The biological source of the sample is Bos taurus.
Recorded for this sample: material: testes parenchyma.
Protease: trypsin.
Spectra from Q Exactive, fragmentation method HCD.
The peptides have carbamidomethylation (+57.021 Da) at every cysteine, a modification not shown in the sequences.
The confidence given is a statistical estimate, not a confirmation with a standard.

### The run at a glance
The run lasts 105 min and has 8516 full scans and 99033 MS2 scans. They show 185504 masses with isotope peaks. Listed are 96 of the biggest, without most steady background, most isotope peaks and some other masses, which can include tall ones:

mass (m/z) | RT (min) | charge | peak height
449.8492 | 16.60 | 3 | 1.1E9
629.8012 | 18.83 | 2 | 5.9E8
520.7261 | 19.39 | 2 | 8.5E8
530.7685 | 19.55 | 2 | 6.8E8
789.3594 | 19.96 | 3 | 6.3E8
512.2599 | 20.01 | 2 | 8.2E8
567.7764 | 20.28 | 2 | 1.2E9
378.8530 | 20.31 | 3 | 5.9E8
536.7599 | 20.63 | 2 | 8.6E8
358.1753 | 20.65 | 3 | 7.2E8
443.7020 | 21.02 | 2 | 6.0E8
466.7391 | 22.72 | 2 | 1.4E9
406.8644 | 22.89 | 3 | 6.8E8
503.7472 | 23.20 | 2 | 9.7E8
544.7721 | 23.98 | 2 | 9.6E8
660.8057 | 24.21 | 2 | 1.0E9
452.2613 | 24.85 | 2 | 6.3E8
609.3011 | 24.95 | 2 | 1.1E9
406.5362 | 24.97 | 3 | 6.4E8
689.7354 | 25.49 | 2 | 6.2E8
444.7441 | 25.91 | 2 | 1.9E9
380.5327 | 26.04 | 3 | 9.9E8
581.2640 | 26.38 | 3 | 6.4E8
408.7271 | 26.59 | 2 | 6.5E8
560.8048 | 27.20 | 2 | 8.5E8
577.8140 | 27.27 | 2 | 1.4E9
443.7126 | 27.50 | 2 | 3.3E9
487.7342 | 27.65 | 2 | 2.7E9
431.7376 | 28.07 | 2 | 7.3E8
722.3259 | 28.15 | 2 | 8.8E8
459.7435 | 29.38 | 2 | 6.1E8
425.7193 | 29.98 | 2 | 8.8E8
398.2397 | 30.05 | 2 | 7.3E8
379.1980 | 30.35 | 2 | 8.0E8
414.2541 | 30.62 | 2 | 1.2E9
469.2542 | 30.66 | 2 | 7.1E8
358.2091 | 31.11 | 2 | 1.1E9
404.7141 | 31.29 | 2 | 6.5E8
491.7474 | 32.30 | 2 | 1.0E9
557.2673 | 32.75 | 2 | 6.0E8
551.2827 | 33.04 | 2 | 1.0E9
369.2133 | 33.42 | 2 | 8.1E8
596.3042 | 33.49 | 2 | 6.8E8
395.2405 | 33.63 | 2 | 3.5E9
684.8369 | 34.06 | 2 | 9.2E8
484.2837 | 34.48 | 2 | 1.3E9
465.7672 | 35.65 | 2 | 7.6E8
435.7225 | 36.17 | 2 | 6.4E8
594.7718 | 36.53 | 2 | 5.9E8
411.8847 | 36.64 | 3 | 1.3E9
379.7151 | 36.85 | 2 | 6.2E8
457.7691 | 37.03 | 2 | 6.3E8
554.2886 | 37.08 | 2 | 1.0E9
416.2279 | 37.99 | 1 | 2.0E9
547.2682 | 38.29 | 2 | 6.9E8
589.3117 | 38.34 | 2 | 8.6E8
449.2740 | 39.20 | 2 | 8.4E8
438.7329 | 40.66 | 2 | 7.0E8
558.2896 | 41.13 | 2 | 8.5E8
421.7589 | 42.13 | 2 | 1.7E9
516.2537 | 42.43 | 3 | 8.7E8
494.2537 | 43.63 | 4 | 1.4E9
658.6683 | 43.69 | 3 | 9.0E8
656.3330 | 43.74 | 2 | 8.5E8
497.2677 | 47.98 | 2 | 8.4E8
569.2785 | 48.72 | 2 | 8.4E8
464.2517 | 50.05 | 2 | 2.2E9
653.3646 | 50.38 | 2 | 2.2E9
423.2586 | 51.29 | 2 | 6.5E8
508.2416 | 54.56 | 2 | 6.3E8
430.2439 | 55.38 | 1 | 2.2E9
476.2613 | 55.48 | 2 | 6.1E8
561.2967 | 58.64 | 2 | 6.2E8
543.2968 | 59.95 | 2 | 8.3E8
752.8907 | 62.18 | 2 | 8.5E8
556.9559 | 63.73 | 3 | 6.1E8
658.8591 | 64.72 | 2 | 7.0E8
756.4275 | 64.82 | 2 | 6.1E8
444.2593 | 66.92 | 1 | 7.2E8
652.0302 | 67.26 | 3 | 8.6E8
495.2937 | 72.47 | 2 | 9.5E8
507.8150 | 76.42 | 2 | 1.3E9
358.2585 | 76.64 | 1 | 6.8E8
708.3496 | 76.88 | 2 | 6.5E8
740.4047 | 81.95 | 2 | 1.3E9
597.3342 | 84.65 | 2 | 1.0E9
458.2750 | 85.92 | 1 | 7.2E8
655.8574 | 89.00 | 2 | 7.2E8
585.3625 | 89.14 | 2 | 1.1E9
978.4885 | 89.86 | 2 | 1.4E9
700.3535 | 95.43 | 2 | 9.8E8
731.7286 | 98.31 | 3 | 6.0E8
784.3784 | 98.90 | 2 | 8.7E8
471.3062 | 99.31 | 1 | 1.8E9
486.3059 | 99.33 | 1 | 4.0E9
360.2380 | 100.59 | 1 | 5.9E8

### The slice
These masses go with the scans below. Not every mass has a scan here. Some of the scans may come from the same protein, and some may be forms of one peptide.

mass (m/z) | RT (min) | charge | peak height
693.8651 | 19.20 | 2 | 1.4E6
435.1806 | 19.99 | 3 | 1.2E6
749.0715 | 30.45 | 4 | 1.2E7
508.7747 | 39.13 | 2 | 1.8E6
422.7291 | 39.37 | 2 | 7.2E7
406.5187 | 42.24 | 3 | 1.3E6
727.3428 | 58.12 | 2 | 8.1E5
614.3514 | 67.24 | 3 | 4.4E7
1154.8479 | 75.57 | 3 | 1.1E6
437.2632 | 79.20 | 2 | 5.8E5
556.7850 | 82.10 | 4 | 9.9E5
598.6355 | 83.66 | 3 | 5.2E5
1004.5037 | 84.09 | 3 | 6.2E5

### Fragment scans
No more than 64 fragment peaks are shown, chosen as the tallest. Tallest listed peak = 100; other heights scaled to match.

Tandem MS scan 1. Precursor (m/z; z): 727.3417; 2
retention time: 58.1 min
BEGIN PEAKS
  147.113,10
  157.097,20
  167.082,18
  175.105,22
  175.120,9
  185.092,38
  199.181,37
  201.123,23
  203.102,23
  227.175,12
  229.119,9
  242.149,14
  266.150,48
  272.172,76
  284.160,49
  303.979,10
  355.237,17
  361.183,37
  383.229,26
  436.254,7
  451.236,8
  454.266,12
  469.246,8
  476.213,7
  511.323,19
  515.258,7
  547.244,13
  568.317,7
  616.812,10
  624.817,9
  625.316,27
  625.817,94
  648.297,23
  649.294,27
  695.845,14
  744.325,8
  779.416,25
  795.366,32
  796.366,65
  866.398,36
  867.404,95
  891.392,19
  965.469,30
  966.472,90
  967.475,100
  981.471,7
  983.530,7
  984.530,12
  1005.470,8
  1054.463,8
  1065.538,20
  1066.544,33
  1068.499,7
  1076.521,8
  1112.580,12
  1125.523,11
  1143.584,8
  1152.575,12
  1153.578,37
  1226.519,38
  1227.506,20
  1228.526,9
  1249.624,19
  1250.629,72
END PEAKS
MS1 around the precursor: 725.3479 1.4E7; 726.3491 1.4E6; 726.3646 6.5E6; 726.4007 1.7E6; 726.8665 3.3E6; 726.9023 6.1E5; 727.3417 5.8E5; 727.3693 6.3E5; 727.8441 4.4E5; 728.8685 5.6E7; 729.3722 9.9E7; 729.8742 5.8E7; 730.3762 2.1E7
Rank 1: IIGDYFNDQDPR with an M+1 precursor
Match confidence: 90%
Next best: none close
From: Integrator complex subunit 4 (INTS4, E1BLD2)
Ions assigned:
- y1+, 175.120
- a2+, 199.181
- b2+, 227.175
- y2+, 272.172
- y4+, 515.258
- y6+, 744.325
- y7+, 891.392
- y8+, 1054.463
- y10+, 1226.519

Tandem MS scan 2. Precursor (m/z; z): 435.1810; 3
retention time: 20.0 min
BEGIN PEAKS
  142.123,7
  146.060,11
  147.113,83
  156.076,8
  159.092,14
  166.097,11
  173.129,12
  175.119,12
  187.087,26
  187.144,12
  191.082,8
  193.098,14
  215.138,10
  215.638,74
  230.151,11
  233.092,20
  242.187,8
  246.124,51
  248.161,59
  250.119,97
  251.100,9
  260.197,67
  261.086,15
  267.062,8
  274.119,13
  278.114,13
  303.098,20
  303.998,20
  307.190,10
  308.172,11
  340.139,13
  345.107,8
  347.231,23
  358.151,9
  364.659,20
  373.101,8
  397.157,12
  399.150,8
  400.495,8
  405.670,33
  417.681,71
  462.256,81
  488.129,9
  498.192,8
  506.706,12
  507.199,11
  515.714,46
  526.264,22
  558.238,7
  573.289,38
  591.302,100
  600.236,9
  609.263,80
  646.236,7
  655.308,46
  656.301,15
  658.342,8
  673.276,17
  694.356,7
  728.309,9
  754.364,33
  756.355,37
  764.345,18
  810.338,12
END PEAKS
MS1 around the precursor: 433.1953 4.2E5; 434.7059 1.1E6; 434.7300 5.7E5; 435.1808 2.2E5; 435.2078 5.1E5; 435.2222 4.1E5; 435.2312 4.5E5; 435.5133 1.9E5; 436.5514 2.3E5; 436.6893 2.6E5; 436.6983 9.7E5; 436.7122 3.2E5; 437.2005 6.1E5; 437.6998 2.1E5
Rank 1: SWGYHDCNHK
Match confidence: 99%
Next best: none close
From: CD5 molecule like (CD5L, A6QNW7)
Ions assigned:
- y1+, 147.113
- imm W, 159.092
- a2+, 246.124
- b2+, 274.119
- int. GYH, 358.151
- y6-NH3++, 397.157
- y6++, 405.670
- y8-H2O++, 506.706
- y8-NH3++, 507.199
- y8++, 515.714
- y4+, 558.238
- y9-NH3++, 600.236
- y5+, 673.276
- y6+, 810.338

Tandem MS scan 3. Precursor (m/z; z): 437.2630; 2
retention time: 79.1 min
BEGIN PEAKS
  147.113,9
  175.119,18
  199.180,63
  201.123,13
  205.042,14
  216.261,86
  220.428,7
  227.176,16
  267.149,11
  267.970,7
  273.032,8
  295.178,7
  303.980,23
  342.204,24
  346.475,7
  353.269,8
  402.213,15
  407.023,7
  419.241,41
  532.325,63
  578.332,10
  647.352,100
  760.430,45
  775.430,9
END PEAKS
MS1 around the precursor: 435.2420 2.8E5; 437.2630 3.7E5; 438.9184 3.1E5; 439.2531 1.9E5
Rank 1: ILDIPFR
Match confidence: 99%
Next best: none close
From: Mitochondrial tRNA-specific 2-thiouridylase 1 (TRMU, A0AAA9S3T2)
Ions assigned:
- y1+, 175.119
- a2+, 199.180
- b2+, 227.176
- b3+, 342.204
- y3-NH3+, 402.213
- y3+, 419.241
- y4+, 532.325
- y5+, 647.352
- y6+, 760.430

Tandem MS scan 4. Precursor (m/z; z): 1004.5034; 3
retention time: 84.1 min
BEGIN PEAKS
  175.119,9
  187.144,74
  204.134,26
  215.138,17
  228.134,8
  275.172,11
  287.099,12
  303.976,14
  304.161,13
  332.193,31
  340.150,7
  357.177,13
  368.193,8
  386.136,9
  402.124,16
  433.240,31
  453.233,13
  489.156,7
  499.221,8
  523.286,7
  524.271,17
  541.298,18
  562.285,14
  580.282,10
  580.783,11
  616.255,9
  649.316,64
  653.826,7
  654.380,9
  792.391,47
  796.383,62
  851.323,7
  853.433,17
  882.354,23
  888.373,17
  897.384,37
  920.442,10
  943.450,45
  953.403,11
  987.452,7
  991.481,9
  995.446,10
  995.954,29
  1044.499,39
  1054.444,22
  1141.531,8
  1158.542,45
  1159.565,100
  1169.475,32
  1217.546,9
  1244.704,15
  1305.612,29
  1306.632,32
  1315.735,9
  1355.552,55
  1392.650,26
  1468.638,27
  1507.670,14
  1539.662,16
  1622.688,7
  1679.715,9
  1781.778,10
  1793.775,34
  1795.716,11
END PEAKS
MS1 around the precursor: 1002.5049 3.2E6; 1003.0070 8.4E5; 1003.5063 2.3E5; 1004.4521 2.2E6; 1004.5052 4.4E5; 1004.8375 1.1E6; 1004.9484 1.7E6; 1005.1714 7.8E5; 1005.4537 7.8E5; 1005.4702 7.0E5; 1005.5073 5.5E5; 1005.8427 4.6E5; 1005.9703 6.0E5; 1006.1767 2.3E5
Rank 1: LLIQHPLDSQVAM[+15.9949]NEFPAAQPLYDER
Match confidence: 90%
Next best: none close
From: Protein diaphanous homolog 2 (DIAPH2, A0A3Q1MNK0)
Ions assigned:
- y1+, 175.119
- y2+, 304.161
- int. PAAQ, 368.193
- y10++, 580.282
- y10++ isotope, 580.783
- y11++, 653.826
- y6+, 792.391
- b15++, 853.433
- y7+, 920.442
- y8+, 991.481
- y9-H2O+, 1044.499
- y10+, 1159.565
- b11+, 1244.704
- y11+, 1306.632
- b12+, 1315.735
- y14-NH3+, 1679.715

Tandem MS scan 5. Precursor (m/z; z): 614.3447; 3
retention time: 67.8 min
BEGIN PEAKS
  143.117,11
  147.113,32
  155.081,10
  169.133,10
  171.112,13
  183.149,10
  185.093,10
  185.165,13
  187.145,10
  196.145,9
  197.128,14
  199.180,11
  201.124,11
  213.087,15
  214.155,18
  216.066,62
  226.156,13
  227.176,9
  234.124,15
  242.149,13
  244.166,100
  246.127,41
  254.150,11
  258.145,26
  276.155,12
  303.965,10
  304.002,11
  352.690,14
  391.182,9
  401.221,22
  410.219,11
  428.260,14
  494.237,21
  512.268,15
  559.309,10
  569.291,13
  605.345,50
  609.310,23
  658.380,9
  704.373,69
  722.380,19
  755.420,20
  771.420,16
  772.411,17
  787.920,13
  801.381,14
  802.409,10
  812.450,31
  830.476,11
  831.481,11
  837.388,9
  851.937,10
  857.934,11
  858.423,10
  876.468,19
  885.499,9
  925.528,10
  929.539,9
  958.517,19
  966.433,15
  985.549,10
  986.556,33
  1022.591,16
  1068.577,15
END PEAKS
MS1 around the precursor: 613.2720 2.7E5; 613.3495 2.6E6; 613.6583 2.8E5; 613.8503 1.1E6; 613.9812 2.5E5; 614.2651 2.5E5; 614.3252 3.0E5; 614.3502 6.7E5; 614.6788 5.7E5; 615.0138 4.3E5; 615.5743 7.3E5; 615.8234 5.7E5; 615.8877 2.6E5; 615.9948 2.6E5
Rank 1: EPERPLPPLGPVTVDPK
Match confidence: 99%
Next best: none close
From: UPF0235 protein C15orf40 homolog (Q3ZBP8)
Ions assigned:
- y1+, 147.113
- y2-H2O+, 226.156
- y2+, 244.166
- int. GPV, 254.150
- b6-H2O++, 352.690
- b7-H2O++, 401.221
- b7++, 410.219
- b4-H2O+, 494.237
- y5+, 559.309
- b5+, 609.310
- y6+, 658.380
- b6-H2O+, 704.373
- b6+, 722.380
- y7+, 755.420
- b7-NH3+, 802.409
- y8+, 812.450
- y9+, 925.528
- y10+, 1022.591
- b10-H2O+, 1068.577

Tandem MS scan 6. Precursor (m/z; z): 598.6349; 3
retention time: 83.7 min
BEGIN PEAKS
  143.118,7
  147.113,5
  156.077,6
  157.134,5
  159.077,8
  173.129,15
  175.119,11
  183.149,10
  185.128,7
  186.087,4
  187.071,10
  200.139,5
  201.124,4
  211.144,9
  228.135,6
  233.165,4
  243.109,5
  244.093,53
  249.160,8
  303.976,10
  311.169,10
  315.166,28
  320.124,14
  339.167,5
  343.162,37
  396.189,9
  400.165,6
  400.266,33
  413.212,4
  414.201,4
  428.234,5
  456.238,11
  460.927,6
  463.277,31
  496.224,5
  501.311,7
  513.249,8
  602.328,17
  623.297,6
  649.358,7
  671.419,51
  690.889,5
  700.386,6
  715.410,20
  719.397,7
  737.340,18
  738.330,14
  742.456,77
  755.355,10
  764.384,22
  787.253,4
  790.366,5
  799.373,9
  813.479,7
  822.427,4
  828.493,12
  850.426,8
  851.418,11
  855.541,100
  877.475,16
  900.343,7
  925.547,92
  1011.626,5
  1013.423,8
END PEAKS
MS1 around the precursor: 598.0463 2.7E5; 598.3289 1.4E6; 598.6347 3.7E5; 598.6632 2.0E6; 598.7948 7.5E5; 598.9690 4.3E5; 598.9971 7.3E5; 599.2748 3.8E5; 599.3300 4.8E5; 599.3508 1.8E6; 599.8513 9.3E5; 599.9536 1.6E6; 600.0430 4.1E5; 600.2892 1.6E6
Rank 1: ASNNDLNVATHFLLQH
Match confidence: 60%
Next best: other [40%]
From: Ubiquitin-associated domain-containing protein 2 (UBAC2, A0A3Q1LNA4), if the peptide is right
Ions assigned:
- y1+, 156.077
- b2+, 159.077
- y7-H2O+, 877.475
Probably co-isolated: DAGVIAGLNVLR/2 at m/z 599.35, with y1+ 175.119, b2+ 187.071, b3+ 244.093, b4+ 343.162, y4+ 501.311, y6+ 671.419, y7+ 742.456, y8+ 855.541, y10+ 1011.626

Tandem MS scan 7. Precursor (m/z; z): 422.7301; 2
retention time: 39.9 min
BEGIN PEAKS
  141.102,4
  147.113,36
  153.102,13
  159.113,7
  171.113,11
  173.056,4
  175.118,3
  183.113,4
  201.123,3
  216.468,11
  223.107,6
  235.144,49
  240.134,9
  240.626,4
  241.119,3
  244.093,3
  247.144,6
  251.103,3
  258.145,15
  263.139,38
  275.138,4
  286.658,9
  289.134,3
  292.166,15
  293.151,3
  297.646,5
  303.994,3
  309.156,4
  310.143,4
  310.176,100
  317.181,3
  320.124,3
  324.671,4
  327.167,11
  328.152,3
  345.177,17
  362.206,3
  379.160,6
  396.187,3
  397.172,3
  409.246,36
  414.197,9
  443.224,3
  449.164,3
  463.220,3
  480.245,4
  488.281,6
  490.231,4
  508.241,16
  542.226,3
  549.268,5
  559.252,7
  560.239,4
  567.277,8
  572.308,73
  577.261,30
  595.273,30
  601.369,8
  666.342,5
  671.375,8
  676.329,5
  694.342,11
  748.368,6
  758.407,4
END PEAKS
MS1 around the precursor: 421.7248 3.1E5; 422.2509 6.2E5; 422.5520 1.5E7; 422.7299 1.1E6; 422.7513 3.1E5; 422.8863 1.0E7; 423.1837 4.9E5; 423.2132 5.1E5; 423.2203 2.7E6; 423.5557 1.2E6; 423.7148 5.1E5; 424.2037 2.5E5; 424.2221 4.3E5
Rank 1: DGALELAR
Match confidence: 45%
Next best: GDALEALR [10%]; other [45%]
Different peptides fit this precursor.
From: Complement C3 (C3, Q2UVX4), if the peptide is right
Ions assigned, taking the likeliest candidate:
- b2+, 173.056
- y1+, 175.118
- b3+, 244.093
- y4+, 488.281
- y5+, 601.369

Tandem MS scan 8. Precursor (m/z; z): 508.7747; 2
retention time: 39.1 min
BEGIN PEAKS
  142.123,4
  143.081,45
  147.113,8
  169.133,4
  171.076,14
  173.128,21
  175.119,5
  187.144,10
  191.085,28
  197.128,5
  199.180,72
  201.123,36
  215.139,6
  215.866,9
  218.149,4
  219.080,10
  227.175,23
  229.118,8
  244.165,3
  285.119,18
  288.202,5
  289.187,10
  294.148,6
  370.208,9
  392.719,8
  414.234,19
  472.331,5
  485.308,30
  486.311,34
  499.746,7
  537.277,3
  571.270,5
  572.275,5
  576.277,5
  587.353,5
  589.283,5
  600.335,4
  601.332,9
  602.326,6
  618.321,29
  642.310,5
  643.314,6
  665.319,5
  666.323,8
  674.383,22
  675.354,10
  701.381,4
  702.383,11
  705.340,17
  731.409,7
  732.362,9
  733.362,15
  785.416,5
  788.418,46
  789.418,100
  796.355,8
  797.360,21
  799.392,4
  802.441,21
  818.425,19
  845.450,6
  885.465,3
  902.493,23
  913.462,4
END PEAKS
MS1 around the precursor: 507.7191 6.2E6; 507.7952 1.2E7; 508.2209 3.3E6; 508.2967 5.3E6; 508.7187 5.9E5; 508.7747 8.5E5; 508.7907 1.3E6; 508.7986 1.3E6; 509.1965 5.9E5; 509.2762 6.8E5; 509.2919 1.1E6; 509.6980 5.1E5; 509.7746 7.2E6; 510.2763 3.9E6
Rank 1: DILVEHYK
Match confidence: 90%
Next best: none close
From: 5'-nucleotidase domain containing 2 (NT5DC2, A0AAA9TTU7)
Ions assigned:
- y1+, 147.113
- a2+, 201.123
- b2+, 229.118
- y4+, 576.277
Probably co-isolated: LLSTDPVAAK/2 at m/z 507.80, with y2+ 218.149, b2+ 227.175, y3+ 289.187, y5+ 485.308, y6+ 600.335, y7+ 701.381, y8+ 788.418

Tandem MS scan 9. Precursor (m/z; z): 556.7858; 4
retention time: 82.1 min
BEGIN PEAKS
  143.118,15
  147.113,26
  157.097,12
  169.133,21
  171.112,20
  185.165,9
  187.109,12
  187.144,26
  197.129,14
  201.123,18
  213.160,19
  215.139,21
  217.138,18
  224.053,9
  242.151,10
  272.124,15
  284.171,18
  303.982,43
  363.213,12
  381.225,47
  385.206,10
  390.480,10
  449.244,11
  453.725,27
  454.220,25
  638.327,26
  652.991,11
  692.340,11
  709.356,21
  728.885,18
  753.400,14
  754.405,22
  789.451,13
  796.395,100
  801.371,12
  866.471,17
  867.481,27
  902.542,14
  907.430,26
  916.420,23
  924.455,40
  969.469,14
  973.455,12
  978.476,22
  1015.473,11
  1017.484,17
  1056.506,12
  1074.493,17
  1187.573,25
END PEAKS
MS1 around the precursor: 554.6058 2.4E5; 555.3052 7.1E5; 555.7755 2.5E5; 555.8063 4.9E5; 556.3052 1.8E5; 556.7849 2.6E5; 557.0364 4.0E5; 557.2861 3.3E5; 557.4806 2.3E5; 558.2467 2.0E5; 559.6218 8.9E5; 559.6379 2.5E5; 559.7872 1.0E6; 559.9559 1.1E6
Rank 1: LGVDLDRWMTIQSAEQPHK
Match confidence: 99%
Next best: none close
From: NADH dehydrogenase [ubiquinone] iron-sulfur protein 5 (NDUFS5, Q02379)
Ions assigned:
- a2+, 143.118
- y1+, 147.113
- int. GV, 157.097
- b2+, 171.112
- int. TI-CO, 187.144
- int. TI-H2O, 197.129
- int. TI, 215.139
- int. IQ, 242.151
- int. GVD, 272.124
- y2+, 284.171
- y3-H2O+, 363.213
- y3+, 381.225
- b4+, 385.206
- y8-H2O++, 453.725
- y8-NH3++, 454.220
- y5+, 638.327
- y6-NH3+, 692.340
- y6+, 709.356
- y7+, 796.395
- y8-NH3+, 907.430
- y8+, 924.455
- y16-NH3++, 969.469
- b10+, 1187.573

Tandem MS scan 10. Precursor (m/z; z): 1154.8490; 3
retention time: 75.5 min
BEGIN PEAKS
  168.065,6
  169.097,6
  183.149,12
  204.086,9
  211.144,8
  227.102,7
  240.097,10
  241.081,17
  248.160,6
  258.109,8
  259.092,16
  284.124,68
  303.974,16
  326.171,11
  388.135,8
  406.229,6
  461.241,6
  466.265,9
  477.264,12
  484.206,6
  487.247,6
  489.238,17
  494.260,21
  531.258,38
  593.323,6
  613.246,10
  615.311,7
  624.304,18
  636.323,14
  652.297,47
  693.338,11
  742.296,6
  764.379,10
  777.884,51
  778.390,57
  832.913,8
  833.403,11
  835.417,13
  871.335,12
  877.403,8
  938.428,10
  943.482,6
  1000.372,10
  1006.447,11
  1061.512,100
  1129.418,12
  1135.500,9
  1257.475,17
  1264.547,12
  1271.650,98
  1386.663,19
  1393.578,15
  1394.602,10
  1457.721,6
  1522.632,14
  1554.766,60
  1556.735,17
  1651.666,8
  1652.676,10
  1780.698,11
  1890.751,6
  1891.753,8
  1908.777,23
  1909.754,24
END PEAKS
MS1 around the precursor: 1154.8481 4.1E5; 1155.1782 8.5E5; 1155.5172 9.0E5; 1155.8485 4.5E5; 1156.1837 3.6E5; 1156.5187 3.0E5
Rank 1: YPDLYPQEEEEEEEQPADPLPEAASEASATK
Match confidence: 95%
Next best: none close
From: Mitochondrial intermembrane space import and assembly protein 40 (CHCHD4, Q2KHZ4)
Ions assigned:
- int. PA, 169.097
- int. PL-CO, 183.149
- int. PL, 211.144
- int. PE, 227.102
- int. QE-H2O, 240.097
- int. EE-H2O, 241.081
- y2+, 248.160
- int. QE, 258.109
- int. EE, 259.092
- int. PAD, 284.124
- int. PDL, 326.171
- int. EEE, 388.135
- y4+, 406.229
- a4+, 461.241
- y5+, 477.264
- int. PQEE, 484.206
- b4+, 489.238
- int. PADPL, 494.260
- y11++, 531.258
- int. PQEEE, 613.246
- a5+, 624.304
- y13++, 636.323
- b5+, 652.297
- y7+, 693.338
- y8+, 764.379
- y16++, 777.884
- y16++ isotope, 778.390
- y17-H2O++, 832.913
- y17-NH3++, 833.403
- y9+, 835.417
- b7+, 877.403
- b8+, 1006.447
- y11+, 1061.512
- b9+, 1135.500
- b10+, 1264.547
- y13+, 1271.650
- y14+, 1386.663
- b11+, 1393.578
- y15+, 1457.721
- b12+, 1522.632
- y16+, 1554.766
- b13+, 1651.666
- b13+ isotope, 1652.676
- b14+, 1780.698
- b15-H2O+, 1890.751
- b15-NH3+, 1891.753
- b15+, 1908.777

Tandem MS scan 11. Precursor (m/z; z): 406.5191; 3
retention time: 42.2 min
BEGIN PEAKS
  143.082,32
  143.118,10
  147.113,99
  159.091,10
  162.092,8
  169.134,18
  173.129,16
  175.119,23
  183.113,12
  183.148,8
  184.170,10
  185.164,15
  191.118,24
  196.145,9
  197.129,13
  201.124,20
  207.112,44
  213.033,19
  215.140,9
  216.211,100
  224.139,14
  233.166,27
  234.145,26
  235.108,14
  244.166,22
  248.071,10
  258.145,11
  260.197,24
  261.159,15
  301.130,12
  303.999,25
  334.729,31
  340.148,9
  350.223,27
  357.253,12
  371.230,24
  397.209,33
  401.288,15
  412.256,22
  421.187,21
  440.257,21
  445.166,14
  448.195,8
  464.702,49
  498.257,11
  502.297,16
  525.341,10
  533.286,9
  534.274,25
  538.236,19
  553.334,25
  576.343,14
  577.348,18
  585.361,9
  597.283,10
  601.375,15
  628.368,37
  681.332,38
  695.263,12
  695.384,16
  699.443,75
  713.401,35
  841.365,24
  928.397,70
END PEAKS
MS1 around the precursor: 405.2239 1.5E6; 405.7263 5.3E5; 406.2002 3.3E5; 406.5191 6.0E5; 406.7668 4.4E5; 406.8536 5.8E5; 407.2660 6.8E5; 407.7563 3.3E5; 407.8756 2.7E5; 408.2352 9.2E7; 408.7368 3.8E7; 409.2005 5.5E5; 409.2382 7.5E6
Rank 1: AAFSCFHYSK
Match confidence: 99%
Next best: none close
From: Mitochondrial intermembrane space import and assembly protein 40 (CHCHD4, Q2KHZ4)
Ions assigned:
- b2+, 143.082
- y1+, 147.113
- y2+, 234.145
- y3+, 397.209
- y6++, 421.187
- int. CFH, 445.166
- int. FHY, 448.195
- y7++, 464.702
- y4+, 534.274
- y8++, 538.236
- y5+, 681.332
- y6+, 841.365
- y7+, 928.397

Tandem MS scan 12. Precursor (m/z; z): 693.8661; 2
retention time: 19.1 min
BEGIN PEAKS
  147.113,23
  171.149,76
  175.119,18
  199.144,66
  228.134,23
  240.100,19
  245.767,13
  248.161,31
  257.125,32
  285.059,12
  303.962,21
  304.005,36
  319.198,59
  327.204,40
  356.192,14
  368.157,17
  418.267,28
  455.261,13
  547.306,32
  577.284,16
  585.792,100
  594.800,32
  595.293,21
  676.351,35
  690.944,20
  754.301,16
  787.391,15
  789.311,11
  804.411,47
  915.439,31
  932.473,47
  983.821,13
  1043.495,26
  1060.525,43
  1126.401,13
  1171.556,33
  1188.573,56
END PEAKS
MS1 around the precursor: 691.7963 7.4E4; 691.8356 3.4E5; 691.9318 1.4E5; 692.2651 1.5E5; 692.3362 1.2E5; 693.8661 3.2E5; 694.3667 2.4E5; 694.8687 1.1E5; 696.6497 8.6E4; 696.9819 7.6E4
Rank 1: VVQQQQEEVATK
Match confidence: 99%
Next best: none close
From: Integrator complex subunit 4 (INTS4, E1BLD2)
Ions assigned:
- y1+, 147.113
- a2+, 171.149
- b2+, 199.144
- int. VQ, 228.134
- y2+, 248.161
- int. QQ, 257.125
- y3+, 319.198
- b3+, 327.204
- int. VQQ, 356.192
- y4+, 418.267
- b4+, 455.261
- y5+, 547.306
- y10-H2O++, 585.792
- y10++, 594.800
- y6+, 676.351
- y7-NH3+, 787.391
- y7+, 804.411
- y8-NH3+, 915.439
- y8+, 932.473
- y9-NH3+, 1043.495
- y9+, 1060.525
- y10-NH3+, 1171.556
- y10+, 1188.573

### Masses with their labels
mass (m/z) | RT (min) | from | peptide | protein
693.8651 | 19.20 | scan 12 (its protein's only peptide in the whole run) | VVQQQQEEVATK | INTS4 (rests on one peptide)
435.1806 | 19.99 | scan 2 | SWGYHDCNHK | CD5L
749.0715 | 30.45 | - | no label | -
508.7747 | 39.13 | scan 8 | DILVEHYK | NT5DC2
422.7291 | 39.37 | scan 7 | DGALELAR (only a guess) | C3, if the peptide is right
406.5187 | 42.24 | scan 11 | AAFSCFHYSK | CHCHD4
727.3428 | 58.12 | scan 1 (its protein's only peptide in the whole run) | IIGDYFNDQDPR with an M+1 precursor | INTS4 (rests on one peptide)
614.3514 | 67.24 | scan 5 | EPERPLPPLGPVTVDPK | UPF0235 protein C15orf40 homolog (Q3ZBP8)
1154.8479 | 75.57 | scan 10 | YPDLYPQEEEEEEEQPADPLPEAASEASATK | CHCHD4
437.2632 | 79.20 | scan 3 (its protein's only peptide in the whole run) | ILDIPFR | TRMU (rests on one peptide)
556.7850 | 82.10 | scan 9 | LGVDLDRWMTIQSAEQPHK | NDUFS5
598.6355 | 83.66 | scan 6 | ASNNDLNVATHFLLQH (uncertain) | UBAC2, if the peptide is right
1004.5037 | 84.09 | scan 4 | LLIQHPLDSQVAM[+15.9949]NEFPAAQPLYDER | DIAPH2

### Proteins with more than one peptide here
- Scans 1 and 12: 2 peptides of Integrator complex subunit 4 (INTS4, E1BLD2). These scans cover residues 16-27 and 200-211 of its 937 residues.
- Scans 10 and 11: 2 peptides of Mitochondrial intermembrane space import and assembly protein 40 (CHCHD4, Q2KHZ4). These scans cover residues 70-79 and 101-131 of its 137 residues.